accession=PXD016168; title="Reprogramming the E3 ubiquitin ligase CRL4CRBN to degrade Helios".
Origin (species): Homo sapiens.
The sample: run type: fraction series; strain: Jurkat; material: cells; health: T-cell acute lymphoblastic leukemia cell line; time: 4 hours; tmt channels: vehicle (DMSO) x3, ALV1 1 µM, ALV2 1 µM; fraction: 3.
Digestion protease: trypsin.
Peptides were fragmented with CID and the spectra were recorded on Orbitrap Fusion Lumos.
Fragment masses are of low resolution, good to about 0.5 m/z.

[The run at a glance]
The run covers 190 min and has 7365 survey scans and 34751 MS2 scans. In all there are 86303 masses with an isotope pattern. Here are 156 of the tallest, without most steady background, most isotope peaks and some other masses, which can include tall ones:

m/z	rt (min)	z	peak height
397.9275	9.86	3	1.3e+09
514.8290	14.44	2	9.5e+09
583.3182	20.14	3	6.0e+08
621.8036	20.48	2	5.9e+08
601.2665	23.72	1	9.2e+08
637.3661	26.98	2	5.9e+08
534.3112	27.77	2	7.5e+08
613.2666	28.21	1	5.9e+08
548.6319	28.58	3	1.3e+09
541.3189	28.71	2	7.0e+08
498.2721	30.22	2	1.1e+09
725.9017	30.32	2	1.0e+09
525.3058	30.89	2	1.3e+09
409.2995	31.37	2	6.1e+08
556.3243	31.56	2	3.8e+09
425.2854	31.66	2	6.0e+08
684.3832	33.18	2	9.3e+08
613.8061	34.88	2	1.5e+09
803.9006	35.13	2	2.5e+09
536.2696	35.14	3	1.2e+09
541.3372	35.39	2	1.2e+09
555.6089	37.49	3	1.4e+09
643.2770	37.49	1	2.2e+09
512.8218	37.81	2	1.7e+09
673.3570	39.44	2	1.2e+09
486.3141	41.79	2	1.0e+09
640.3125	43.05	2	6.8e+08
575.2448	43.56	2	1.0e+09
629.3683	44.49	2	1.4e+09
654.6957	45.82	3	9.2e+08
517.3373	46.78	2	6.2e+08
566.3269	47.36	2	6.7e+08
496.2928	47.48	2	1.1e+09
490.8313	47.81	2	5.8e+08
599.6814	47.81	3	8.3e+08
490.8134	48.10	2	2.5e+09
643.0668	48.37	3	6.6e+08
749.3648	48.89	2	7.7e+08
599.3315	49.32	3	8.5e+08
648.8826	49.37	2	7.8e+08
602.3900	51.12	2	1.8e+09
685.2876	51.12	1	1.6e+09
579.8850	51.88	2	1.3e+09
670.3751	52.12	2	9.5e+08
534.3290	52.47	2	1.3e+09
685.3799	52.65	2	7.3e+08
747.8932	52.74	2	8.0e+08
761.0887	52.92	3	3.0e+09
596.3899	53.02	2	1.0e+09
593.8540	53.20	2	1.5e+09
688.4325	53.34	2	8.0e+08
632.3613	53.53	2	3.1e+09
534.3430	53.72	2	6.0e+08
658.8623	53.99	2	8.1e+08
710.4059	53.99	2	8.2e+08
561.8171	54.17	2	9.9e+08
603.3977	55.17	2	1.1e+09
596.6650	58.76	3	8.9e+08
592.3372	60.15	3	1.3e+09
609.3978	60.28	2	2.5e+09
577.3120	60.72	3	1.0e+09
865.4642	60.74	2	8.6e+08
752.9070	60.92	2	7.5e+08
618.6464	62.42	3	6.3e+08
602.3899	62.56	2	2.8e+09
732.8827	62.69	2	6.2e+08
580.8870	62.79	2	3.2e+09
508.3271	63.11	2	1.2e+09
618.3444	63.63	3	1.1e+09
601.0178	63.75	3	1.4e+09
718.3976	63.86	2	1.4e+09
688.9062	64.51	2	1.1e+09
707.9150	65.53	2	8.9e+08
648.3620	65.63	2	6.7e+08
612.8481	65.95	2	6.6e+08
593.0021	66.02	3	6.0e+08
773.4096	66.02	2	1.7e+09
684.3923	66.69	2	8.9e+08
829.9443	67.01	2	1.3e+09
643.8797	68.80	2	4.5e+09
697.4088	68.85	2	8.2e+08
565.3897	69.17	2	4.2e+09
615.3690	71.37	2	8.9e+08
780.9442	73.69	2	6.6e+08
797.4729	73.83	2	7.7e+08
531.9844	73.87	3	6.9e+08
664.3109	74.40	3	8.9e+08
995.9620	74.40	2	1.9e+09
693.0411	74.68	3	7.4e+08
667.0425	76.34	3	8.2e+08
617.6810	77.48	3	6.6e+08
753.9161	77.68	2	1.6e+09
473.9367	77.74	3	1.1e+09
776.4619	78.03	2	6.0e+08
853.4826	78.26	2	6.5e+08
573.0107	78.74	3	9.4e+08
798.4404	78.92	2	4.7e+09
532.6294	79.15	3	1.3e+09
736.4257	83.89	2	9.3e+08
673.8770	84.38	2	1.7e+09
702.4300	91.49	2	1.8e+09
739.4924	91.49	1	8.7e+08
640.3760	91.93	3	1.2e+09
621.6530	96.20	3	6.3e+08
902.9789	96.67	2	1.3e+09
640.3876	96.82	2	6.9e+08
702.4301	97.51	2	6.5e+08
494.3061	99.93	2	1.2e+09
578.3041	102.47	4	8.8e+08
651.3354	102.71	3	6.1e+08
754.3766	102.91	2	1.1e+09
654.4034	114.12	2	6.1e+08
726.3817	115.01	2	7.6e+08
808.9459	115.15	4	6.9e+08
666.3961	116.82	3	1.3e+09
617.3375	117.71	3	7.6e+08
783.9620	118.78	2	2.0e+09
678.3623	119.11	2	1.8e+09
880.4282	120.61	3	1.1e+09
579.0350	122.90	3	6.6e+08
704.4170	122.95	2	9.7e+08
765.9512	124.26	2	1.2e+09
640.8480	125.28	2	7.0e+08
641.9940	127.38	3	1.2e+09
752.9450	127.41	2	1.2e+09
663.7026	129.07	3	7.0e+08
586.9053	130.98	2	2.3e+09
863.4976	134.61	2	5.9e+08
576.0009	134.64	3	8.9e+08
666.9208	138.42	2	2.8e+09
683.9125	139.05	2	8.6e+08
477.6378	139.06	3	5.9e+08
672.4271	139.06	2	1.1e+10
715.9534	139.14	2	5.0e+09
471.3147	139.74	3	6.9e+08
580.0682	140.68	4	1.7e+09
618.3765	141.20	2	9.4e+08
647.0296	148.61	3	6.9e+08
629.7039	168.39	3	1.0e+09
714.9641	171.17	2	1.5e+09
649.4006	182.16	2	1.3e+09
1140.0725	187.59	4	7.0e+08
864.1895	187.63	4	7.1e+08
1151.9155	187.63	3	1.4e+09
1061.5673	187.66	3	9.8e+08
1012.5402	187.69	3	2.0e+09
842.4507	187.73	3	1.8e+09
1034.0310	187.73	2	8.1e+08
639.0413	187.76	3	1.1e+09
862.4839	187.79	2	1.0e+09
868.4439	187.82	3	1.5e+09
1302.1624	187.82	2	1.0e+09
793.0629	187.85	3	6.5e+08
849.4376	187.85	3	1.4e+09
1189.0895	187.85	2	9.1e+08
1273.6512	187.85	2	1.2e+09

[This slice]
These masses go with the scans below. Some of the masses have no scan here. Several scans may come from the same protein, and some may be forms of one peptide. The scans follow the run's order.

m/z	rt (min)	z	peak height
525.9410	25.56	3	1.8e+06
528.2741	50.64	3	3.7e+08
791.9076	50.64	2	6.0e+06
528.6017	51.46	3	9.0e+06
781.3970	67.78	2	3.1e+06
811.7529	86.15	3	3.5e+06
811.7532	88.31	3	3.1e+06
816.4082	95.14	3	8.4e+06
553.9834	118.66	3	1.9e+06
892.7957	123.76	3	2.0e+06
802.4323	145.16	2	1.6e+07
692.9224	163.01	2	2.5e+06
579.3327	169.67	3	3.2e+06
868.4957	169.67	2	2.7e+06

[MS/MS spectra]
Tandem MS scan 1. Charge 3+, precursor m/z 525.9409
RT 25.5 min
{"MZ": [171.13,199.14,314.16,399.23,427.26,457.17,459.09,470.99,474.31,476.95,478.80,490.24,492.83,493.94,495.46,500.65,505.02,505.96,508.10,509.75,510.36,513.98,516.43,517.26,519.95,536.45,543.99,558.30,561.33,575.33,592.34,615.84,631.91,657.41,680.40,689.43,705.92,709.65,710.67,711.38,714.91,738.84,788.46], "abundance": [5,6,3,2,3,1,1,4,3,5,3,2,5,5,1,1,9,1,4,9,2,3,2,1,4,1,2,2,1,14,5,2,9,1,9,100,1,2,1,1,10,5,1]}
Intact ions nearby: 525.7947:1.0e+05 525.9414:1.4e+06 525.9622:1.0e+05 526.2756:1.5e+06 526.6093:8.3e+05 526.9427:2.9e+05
First choice: VVDLMAHM(ox)ASK(tmt)E (high)
From: Glyceraldehyde-3-phosphate dehydrogenase (GAPDH, P04406)
Fragment ions: {"592.34": "y3", "474.31": "y6^2+", "509.75": "y7^2+", "631.91": "y9^2+", "689.43": "y10^2+", "738.84": "y11^2+", "199.14": "b2", "314.16": "b3", "427.26": "b4", "558.30": "b5", "714.91": "b11^2+", "680.40": "y10-H2O^2+", "171.13": "a2", "575.33": "y8^2+ or y3-NH3", "519.95": "p-H2O^3+"}

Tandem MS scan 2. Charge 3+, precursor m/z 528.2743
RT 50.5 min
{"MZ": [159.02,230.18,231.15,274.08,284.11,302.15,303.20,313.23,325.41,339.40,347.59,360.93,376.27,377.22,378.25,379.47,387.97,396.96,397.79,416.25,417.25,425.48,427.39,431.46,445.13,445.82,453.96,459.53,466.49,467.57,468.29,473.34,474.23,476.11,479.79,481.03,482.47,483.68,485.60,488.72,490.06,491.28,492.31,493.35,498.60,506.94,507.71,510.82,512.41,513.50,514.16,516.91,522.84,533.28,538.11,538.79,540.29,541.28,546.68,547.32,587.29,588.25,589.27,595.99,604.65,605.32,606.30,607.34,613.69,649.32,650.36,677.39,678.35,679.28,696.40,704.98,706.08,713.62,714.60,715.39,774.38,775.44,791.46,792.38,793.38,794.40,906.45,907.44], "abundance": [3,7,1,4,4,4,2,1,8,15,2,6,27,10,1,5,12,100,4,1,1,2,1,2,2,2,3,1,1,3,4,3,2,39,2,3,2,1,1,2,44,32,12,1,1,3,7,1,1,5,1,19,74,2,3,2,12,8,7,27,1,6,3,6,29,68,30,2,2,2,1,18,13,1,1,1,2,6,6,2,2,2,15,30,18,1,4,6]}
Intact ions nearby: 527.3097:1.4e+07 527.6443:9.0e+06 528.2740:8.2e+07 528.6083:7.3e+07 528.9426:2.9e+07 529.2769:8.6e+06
First choice: (tmt)-FYHDWNDK(tmt) (high)
From: Obg-like ATPase 1 (OLA1, Q9NTK5)
Fragment ions: {"376.27": "y1", "491.28": "y2", "605.32": "y3", "791.46": "y4", "906.45": "y5", "453.96": "y5^2+", "540.29": "b2", "677.39": "b3", "339.40": "b3^2+", "792.38": "b4", "396.96": "b4^2+", "490.06": "b5^2+", "546.68": "b6^2+", "604.65": "b7^2+", "473.34": "y2-H2O", "387.97": "b4-H2O^2+ or y4-NH3^2+", "159.02": "W immonium", "492.31": "y2 isotope", "606.30": "y3 isotope", "793.38": "b4 isotope"}

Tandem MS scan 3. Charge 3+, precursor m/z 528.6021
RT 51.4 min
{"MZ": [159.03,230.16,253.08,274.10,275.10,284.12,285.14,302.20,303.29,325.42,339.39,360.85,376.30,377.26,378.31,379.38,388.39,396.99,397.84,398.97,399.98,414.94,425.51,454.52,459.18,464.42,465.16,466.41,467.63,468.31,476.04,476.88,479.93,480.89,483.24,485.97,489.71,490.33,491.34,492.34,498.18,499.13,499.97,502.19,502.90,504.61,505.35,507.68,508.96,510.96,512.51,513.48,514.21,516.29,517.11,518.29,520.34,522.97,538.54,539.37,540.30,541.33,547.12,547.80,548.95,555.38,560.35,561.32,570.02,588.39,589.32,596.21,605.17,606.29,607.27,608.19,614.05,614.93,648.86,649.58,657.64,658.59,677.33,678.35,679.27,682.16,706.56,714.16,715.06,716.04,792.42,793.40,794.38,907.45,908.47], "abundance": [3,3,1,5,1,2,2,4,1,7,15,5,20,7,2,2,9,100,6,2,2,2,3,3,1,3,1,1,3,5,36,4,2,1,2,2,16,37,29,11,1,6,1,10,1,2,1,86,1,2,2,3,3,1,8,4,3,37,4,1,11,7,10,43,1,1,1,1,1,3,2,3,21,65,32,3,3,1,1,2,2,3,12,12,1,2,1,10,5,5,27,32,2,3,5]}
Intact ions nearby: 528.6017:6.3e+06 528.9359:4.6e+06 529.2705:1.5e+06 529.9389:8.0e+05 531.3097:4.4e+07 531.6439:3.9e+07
Relative to scan 2, this peptide measures about 0.98 Da heavier. The peaks in common include scan 2's b2, b3, b3^2+, b5^2+, b6^2+, y1 and y2.
First choice: (tmt)-FYHDWN(deam)DK(tmt) (high)
From: Obg-like ATPase 1 (OLA1, Q9NTK5)
Fragment ions: {"376.30": "y1", "491.34": "y2", "606.29": "y3", "907.45": "y5", "540.30": "b2", "677.33": "b3", "339.39": "b3^2+", "489.71": "b5^2+", "547.12": "b6^2+", "605.17": "b7^2+", "588.39": "y3-H2O", "396.99": "y4^2+ or b4^2+", "792.42": "y4 or b4", "159.03": "W immonium", "492.34": "y2 isotope", "607.27": "y3 isotope"}

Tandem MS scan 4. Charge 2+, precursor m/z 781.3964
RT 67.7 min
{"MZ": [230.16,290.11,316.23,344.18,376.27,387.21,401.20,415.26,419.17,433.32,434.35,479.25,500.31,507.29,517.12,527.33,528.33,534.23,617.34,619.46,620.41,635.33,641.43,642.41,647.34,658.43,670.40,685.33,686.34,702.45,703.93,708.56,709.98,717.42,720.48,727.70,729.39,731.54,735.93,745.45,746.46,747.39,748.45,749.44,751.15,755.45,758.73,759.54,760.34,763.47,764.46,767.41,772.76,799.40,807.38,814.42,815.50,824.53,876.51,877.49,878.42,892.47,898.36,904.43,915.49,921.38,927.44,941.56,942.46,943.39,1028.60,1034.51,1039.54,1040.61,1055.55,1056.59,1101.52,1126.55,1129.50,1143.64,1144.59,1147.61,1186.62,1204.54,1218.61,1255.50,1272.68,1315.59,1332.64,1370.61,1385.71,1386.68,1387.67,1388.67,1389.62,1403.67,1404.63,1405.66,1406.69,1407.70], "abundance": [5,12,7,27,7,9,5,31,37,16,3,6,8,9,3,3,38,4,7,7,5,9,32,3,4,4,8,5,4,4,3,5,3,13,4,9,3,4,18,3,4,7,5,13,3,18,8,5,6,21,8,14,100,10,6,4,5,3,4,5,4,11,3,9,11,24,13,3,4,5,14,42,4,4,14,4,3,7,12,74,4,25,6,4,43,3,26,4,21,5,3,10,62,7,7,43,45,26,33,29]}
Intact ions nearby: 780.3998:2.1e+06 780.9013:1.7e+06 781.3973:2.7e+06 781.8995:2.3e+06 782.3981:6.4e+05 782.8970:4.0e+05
First choice: (tmt)-NAIINC(cam)LDEDR (high)
From: MICAL-like protein 1 (MICALL1, Q8N3F8)
Fragment ions: {"290.11": "y2", "419.17": "y3", "534.23": "y4", "647.34": "y5", "807.38": "y6", "921.38": "y7", "1034.51": "y8", "1147.61": "y9", "1218.61": "y10", "344.18": "b1", "415.26": "b2", "528.33": "b3", "641.43": "b4", "755.45": "b5", "915.49": "b6", "1028.60": "b7", "1143.64": "b8", "1272.68": "b9", "1387.67": "b10", "401.20": "y3-H2O", "517.12": "y4-NH3", "904.43": "y7-NH3", "1129.50": "y9-H2O", "1126.55": "b8-NH3", "1370.61": "b10-NH3", "316.23": "a1", "387.21": "a2", "500.31": "a3", "772.76": "p-H2O^2+", "642.41": "b4 isotope", "1144.59": "b8 isotope", "1388.67": "b10 isotope"}

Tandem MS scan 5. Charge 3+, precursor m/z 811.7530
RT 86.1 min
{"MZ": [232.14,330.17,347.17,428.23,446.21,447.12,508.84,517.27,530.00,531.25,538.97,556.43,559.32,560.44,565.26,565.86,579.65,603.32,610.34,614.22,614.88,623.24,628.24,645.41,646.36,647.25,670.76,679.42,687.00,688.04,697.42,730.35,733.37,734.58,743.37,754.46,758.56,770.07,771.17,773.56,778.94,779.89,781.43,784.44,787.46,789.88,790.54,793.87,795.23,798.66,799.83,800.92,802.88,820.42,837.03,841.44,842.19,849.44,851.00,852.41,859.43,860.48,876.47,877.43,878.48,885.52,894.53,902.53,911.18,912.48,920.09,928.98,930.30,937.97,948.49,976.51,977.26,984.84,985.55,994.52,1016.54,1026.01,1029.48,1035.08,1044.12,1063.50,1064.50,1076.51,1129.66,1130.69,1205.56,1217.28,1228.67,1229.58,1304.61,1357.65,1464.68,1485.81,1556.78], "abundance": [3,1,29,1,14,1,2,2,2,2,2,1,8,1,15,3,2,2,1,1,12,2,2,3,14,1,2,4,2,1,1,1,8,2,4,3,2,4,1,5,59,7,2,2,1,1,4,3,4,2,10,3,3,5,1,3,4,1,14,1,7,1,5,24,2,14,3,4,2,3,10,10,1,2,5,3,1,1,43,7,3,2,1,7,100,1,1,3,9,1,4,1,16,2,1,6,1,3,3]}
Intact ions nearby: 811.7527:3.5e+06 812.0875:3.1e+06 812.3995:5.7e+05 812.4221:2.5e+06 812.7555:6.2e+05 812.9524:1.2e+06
First choice: (tmt)-SSLQQENLVEQAGSSSLVN(deam)GR (fairly high)
From: MICAL-like protein 1 (MICALL1, Q8N3F8)
Fragment ions: {"232.14": "y2", "347.17": "y3", "446.21": "y4", "559.32": "y5", "646.36": "y6", "733.37": "y7", "820.42": "y8", "877.43": "y9", "948.49": "y10", "1076.51": "y11", "1205.56": "y12", "1304.61": "y13", "517.27": "b3", "645.41": "b4", "773.56": "b5", "902.53": "b6", "1016.54": "b7", "1129.66": "b8", "565.26": "b8^2+", "1228.67": "b9", "614.88": "b9^2+", "1357.65": "b10", "679.42": "b10^2+", "1485.81": "b11", "743.37": "b11^2+", "1556.78": "b12", "778.94": "b12^2+", "851.00": "b14^2+", "894.53": "b15^2+", "994.52": "b17^2+", "1044.12": "b18^2+", "859.43": "y9-H2O", "770.07": "b12-H2O^2+", "928.98": "b16-H2O^2+", "985.55": "b17-H2O^2+", "1035.08": "b18-H2O^2+", "885.52": "b15-H2O^2+ or b6-NH3", "447.12": "y4 isotope", "560.44": "y5 isotope", "647.25": "y6 isotope", "860.48": "y9-H2O isotope", "878.48": "y9 isotope", "1130.69": "b8 isotope", "1229.58": "b9 isotope"}

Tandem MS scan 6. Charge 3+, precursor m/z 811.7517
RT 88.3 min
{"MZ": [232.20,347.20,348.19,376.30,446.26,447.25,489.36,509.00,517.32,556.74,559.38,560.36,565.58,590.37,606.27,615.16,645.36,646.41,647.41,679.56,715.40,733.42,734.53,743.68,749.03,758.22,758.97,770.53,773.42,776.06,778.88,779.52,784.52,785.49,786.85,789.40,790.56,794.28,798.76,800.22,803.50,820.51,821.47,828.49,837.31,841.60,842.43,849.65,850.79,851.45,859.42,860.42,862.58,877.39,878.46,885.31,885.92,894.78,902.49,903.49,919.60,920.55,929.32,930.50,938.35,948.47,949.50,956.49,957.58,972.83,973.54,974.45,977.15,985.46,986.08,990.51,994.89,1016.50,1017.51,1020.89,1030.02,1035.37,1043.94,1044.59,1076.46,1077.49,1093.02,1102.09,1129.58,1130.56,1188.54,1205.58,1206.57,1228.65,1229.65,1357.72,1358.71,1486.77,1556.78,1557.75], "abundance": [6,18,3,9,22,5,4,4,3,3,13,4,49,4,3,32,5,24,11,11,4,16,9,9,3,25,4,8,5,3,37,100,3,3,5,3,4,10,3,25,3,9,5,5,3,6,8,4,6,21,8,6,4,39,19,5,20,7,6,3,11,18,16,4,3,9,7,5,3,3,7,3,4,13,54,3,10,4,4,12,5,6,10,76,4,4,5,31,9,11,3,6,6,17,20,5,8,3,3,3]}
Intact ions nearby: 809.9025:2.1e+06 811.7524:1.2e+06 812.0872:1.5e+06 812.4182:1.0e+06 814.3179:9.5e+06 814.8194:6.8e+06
The same precursor as scan 5, but 2 min later. Recurring here: scan 5's y4, y5, y6, y7, y8, y9, y10 and y12.
First choice: (tmt)-SSLQQENLVEQAGSSSLVN(deam)GR (fairly high)
From: MICAL-like protein 1 (MICALL1, Q8N3F8)
Fragment ions: {"232.20": "y2", "347.20": "y3", "446.26": "y4", "559.38": "y5", "646.41": "y6", "733.42": "y7", "820.51": "y8", "877.39": "y9", "948.47": "y10", "1205.58": "y12", "517.32": "b3", "645.36": "b4", "773.42": "b5", "902.49": "b6", "1016.50": "b7", "1129.58": "b8", "565.58": "b8^2+", "1228.65": "b9", "615.16": "b9^2+", "1357.72": "b10", "679.56": "b10^2+", "743.68": "b11^2+", "1556.78": "b12", "778.88": "b12^2+", "994.89": "b17^2+", "1043.94": "b18^2+", "1130.56": "b20^2+", "715.40": "y7-H2O", "859.42": "y9-H2O", "1188.54": "y12-NH3", "985.46": "b17-H2O^2+", "376.30": "a2", "489.36": "a3", "447.25": "y4 isotope", "560.36": "y5 isotope", "647.41": "y6 isotope", "734.53": "y7 isotope", "821.47": "y8 isotope", "878.46": "y9 isotope", "903.49": "b6 isotope", "1206.57": "y12 isotope", "1557.75": "b12 isotope"}

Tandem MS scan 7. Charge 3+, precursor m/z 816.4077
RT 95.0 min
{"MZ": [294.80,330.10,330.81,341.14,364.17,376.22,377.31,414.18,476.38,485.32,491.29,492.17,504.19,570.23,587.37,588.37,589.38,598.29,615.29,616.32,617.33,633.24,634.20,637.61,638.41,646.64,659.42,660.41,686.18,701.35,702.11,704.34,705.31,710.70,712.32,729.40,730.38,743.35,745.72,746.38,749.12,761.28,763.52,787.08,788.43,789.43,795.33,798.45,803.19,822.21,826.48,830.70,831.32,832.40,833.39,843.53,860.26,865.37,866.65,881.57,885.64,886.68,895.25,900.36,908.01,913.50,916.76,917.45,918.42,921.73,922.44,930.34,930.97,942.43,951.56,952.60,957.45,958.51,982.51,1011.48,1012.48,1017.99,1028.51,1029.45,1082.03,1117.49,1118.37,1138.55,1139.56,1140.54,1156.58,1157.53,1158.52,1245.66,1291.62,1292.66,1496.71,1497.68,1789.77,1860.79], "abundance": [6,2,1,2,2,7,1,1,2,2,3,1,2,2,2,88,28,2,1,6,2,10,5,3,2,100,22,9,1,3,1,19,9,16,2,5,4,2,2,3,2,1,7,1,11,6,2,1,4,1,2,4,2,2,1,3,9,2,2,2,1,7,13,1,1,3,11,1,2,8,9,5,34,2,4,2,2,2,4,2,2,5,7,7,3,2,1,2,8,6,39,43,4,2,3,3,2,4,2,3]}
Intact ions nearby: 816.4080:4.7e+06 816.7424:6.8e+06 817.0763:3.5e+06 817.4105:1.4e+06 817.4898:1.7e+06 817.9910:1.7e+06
First choice: TLAQAMLNNAQPDQYEAPDK(tmt) (high)
From: Transportin-1 (TNPO1, Q92973)
Fragment ions: {"376.22": "y1", "491.29": "y2", "588.37": "y3", "294.80": "y3^2+", "659.42": "y4", "788.43": "y5", "951.56": "y6", "476.38": "y6^2+", "1291.62": "y9", "646.64": "y9^2+", "710.70": "y10^2+", "860.26": "y13^2+", "916.76": "y14^2+", "1017.99": "y16^2+", "616.32": "b6", "729.40": "b7", "843.53": "b8", "957.45": "b9", "1028.51": "b10", "1156.58": "b11", "1496.71": "b14", "895.25": "b16^2+", "930.34": "b17^2+", "1011.48": "b10-NH3", "1138.55": "b11-H2O", "1139.56": "b11-NH3", "921.73": "b17-H2O^2+", "377.31": "y1 isotope", "492.17": "y2 isotope", "589.38": "y3 isotope", "617.33": "b6 isotope", "660.41": "y4 isotope", "789.43": "y5 isotope", "952.60": "y6 isotope", "1140.54": "b11-NH3 isotope", "1292.66": "y9 isotope"}

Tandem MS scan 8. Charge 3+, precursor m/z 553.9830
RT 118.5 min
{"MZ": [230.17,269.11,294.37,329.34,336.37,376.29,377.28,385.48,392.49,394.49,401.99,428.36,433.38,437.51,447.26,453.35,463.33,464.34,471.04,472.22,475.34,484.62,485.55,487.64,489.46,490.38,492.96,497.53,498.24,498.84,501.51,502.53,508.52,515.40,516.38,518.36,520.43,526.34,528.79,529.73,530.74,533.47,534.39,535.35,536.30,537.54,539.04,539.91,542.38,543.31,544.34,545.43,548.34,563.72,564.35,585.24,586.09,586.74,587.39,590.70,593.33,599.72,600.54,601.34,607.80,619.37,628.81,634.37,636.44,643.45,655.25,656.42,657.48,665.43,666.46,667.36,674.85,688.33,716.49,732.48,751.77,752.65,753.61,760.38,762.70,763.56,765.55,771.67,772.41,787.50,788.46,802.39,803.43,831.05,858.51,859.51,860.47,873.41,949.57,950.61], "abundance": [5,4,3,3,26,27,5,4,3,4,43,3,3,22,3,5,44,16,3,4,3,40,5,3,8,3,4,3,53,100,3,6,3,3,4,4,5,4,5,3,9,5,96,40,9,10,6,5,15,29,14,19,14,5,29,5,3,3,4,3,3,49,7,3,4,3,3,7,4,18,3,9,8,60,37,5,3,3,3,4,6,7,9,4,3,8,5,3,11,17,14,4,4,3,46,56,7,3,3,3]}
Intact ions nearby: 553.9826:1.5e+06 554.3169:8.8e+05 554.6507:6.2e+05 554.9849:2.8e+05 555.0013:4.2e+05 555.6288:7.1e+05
First choice: (tmt)-VVDLMAHMASK(tmt) (high)
From: Glyceraldehyde-3-phosphate dehydrogenase (GAPDH, P04406)
Fragment ions: {"376.29": "y1", "463.33": "y2", "534.39": "y3", "665.43": "y4", "802.39": "y5", "401.99": "y5^2+", "873.41": "y6", "437.51": "y6^2+", "329.34": "b1", "428.36": "b2", "543.31": "b3", "656.42": "b4", "787.50": "b5", "858.51": "b6", "498.24": "b7^2+", "599.72": "b9^2+", "516.38": "y3-H2O", "489.46": "b7-H2O^2+", "515.40": "a3", "548.34": "p-H2O^3+", "377.28": "y1 isotope", "464.34": "y2 isotope", "535.35": "y3 isotope", "544.34": "b3 isotope"}

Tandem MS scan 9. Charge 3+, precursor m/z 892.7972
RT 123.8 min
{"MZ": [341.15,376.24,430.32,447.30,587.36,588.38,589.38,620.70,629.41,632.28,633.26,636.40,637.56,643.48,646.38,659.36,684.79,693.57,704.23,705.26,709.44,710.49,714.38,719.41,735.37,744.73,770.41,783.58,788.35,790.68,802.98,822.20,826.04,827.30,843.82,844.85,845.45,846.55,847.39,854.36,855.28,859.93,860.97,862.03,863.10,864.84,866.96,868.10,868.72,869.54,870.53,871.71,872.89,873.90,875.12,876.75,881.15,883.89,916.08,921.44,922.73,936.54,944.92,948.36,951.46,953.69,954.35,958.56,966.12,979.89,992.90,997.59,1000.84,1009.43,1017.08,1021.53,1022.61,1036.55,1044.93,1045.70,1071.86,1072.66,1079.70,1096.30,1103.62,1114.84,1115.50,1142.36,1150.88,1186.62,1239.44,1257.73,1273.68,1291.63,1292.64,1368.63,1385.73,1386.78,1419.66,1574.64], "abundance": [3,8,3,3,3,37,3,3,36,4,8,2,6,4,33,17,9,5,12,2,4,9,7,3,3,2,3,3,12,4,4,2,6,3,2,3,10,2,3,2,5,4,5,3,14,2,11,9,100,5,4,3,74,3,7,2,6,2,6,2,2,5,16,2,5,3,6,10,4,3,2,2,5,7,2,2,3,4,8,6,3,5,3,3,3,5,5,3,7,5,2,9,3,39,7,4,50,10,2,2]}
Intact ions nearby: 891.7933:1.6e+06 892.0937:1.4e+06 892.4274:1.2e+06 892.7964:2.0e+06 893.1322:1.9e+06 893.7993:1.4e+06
Compared with scan 7, this peptide measures about 229.17 Da heavier. Shared peaks include that scan's y3, y4, y5, y6, y9, y9^2+, y10^2+ and y13^2+. Shifted by that mass: scan 7's b6 to 845.45, b7 to 958.56, b9 to 1186.62, b10 to 1257.73, b11 to 1385.73.
First choice: (tmt)-TLAQAMLNNAQPDQYEAPDK(tmt) (high)
From: Transportin-1 (TNPO1, Q92973)
Fragment ions: {"376.24": "y1", "588.38": "y3", "659.36": "y4", "788.35": "y5", "951.46": "y6", "1291.63": "y9", "646.38": "y9^2+", "1419.66": "y10", "710.49": "y10^2+", "802.98": "y12^2+", "859.93": "y13^2+", "643.48": "b4", "714.38": "b5", "845.45": "b6", "958.56": "b7", "1186.62": "b9", "1257.73": "b10", "629.41": "b10^2+", "1385.73": "b11", "944.92": "b15^2+", "770.41": "y5-H2O", "684.79": "b11-H2O^2+ or b11-NH3^2+", "589.38": "y3 isotope", "846.55": "b6 isotope", "1292.64": "y9 isotope", "1386.78": "b11 isotope"}

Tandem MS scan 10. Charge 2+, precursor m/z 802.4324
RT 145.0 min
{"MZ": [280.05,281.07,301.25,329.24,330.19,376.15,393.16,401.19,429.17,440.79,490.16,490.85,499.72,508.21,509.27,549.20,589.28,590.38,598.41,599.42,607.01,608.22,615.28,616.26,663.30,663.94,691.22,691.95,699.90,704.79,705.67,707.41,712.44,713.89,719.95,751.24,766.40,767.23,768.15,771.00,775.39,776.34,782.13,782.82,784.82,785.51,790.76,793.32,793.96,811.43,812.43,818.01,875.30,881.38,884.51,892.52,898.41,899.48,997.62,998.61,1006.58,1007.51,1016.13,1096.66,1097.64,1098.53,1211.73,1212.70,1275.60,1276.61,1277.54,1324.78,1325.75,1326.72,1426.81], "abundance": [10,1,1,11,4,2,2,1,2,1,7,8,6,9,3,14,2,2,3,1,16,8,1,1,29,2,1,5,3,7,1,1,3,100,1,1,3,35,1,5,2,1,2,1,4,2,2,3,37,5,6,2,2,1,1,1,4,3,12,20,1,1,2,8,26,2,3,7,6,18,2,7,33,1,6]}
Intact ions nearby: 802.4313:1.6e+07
First choice: (tmt)-VPTANVSVVDLTC(cam) (high)
From: Glyceraldehyde-3-phosphate dehydrogenase (GAPDH, P04406)
Fragment ions: {"280.05": "y2", "393.16": "y3", "508.21": "y4", "1275.60": "y12", "329.24": "b1", "598.41": "b4", "712.44": "b5", "811.43": "b6", "898.41": "b7", "997.62": "b8", "1096.66": "b9", "1211.73": "b10", "1324.78": "b11", "490.16": "y4-H2O", "599.42": "b4 isotope"}

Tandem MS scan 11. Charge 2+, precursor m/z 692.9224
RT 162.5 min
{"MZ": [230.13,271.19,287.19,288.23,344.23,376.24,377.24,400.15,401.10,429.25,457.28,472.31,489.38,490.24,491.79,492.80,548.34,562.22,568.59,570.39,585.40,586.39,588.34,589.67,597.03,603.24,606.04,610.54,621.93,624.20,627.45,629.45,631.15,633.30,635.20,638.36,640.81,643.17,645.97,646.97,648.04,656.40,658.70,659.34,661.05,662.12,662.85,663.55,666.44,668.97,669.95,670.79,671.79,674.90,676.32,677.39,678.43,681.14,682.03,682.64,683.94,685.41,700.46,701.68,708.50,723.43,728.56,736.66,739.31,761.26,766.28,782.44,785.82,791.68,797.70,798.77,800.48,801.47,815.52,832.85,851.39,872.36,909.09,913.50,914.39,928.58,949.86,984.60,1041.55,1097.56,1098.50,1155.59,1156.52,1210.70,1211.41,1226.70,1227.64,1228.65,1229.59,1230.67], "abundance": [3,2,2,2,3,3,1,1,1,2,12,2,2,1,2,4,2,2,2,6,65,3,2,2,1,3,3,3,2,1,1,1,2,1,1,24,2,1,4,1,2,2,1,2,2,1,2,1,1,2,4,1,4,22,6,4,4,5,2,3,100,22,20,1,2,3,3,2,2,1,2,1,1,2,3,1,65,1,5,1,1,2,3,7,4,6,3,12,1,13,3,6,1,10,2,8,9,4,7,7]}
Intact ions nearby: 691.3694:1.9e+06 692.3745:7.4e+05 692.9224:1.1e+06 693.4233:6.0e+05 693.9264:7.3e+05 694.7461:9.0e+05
First choice: (tmt)-GGLIDDIALIR (high)
From: BTB/POZ domain-containing protein KCTD9 (KCTD9, Q7L273)
Fragment ions: {"288.23": "y2", "585.40": "y5", "700.46": "y6", "815.52": "y7", "928.58": "y8", "344.23": "b2", "457.28": "b3", "570.39": "b4", "685.41": "b5", "800.48": "b6", "913.50": "b7", "984.60": "b8", "1097.56": "b9", "1210.70": "b10", "429.25": "a3", "683.94": "p-H2O^2+", "586.39": "y5 isotope", "801.47": "b6 isotope", "914.39": "b7 isotope", "1098.50": "b9 isotope"}

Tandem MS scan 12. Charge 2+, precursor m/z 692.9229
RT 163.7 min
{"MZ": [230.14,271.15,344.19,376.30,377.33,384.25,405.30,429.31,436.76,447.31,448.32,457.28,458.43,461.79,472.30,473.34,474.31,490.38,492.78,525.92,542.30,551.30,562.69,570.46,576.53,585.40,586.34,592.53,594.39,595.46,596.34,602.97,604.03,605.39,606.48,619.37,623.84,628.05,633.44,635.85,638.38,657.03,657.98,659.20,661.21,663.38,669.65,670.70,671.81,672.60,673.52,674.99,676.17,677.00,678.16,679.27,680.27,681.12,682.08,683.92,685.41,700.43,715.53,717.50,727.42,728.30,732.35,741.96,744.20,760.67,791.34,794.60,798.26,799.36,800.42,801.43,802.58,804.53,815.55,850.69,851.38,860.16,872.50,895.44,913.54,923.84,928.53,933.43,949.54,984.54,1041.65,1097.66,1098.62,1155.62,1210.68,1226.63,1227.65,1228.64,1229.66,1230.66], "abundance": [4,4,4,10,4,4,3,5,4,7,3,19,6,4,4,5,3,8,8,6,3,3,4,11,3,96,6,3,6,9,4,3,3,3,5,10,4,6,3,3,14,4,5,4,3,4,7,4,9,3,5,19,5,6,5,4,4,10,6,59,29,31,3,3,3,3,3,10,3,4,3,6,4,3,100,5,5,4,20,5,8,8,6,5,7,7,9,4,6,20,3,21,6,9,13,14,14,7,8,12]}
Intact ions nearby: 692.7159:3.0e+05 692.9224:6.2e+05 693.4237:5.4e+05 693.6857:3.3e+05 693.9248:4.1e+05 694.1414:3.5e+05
Same precursor as scan 11. Recurring here: scan 11's b7, b8, b9, b10, y5, y6, y7 and y8.
First choice: (tmt)-GGLIDDIALIR (high)
From: BTB/POZ domain-containing protein KCTD9 (KCTD9, Q7L273)
Fragment ions: {"472.30": "y4", "585.40": "y5", "700.43": "y6", "815.55": "y7", "928.53": "y8", "1041.65": "y9", "344.19": "b2", "457.28": "b3", "570.46": "b4", "685.41": "b5", "800.42": "b6", "913.54": "b7", "984.54": "b8", "1097.66": "b9", "1210.68": "b10", "271.15": "y2-NH3", "384.25": "y3-NH3", "895.44": "b7-H2O", "429.31": "a3", "542.30": "a4", "683.92": "p-H2O^2+", "458.43": "b3 isotope", "586.34": "y5 isotope", "801.43": "b6 isotope"}

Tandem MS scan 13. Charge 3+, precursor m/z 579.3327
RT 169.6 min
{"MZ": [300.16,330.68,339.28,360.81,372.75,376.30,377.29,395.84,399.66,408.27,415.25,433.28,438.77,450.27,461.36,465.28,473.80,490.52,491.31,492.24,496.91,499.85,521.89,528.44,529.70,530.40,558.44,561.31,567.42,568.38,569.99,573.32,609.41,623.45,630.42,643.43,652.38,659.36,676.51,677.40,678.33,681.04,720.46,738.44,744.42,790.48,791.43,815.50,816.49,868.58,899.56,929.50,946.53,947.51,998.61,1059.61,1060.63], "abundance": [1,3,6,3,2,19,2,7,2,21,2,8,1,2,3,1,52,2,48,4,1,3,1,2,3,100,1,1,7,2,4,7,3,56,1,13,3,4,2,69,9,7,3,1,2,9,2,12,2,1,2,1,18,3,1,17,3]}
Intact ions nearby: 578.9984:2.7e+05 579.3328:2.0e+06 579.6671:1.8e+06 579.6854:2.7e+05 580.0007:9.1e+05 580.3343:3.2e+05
First choice: (tmt)-STVINAMLWDK(tmt) (high)
From: Mitofusin-2 (MFN2, O95140)
Fragment ions: {"376.30": "y1", "491.31": "y2", "677.40": "y3", "339.28": "y3^2+", "790.48": "y4", "395.84": "y4^2+", "461.36": "y5^2+", "744.42": "b5", "815.50": "b6", "408.27": "b6^2+", "946.53": "b7", "473.80": "b7^2+", "1059.61": "b8", "530.40": "b8^2+", "623.45": "b9^2+", "681.04": "b10^2+", "659.36": "y3-H2O", "377.29": "y1 isotope", "492.24": "y2 isotope", "678.33": "y3 isotope", "791.43": "y4 isotope", "816.49": "b6 isotope", "947.51": "b7 isotope", "1060.63": "b8 isotope"}

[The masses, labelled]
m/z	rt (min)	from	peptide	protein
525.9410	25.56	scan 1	VVDLMAHM(ox)ASK(tmt)E	GAPDH
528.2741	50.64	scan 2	(tmt)-FYHDWNDK(tmt)	OLA1
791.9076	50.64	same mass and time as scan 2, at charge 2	(tmt)-FYHDWNDK(tmt)	OLA1
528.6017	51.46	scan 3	(tmt)-FYHDWN(deam)DK(tmt)	OLA1
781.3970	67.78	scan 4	(tmt)-NAIINC(cam)LDEDR	MICALL1
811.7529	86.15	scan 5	(tmt)-SSLQQENLVEQAGSSSLVN(deam)GR	MICALL1
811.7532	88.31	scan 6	(tmt)-SSLQQENLVEQAGSSSLVN(deam)GR	MICALL1
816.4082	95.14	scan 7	TLAQAMLNNAQPDQYEAPDK(tmt)	TNPO1
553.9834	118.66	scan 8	(tmt)-VVDLMAHMASK(tmt)	GAPDH
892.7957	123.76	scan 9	(tmt)-TLAQAMLNNAQPDQYEAPDK(tmt)	TNPO1
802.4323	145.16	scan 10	(tmt)-VPTANVSVVDLTC(cam)	GAPDH
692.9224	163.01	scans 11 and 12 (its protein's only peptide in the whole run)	(tmt)-GGLIDDIALIR	KCTD9 (rests on one peptide)
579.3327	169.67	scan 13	(tmt)-STVINAMLWDK(tmt)	MFN2
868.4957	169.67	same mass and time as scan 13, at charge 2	(tmt)-STVINAMLWDK(tmt)	MFN2

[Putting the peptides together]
- Scans 1, 8 and 10: 3 peptides of Glyceraldehyde-3-phosphate dehydrogenase (GAPDH, P04406). These scans cover residues 235-247 and 324-335 of its 335 residues.
- Scans 4, 5 and 6: 2 peptides of MICAL-like protein 1 (MICALL1, Q8N3F8). These scans cover residues 323-343 and 796-806 of its 863 residues.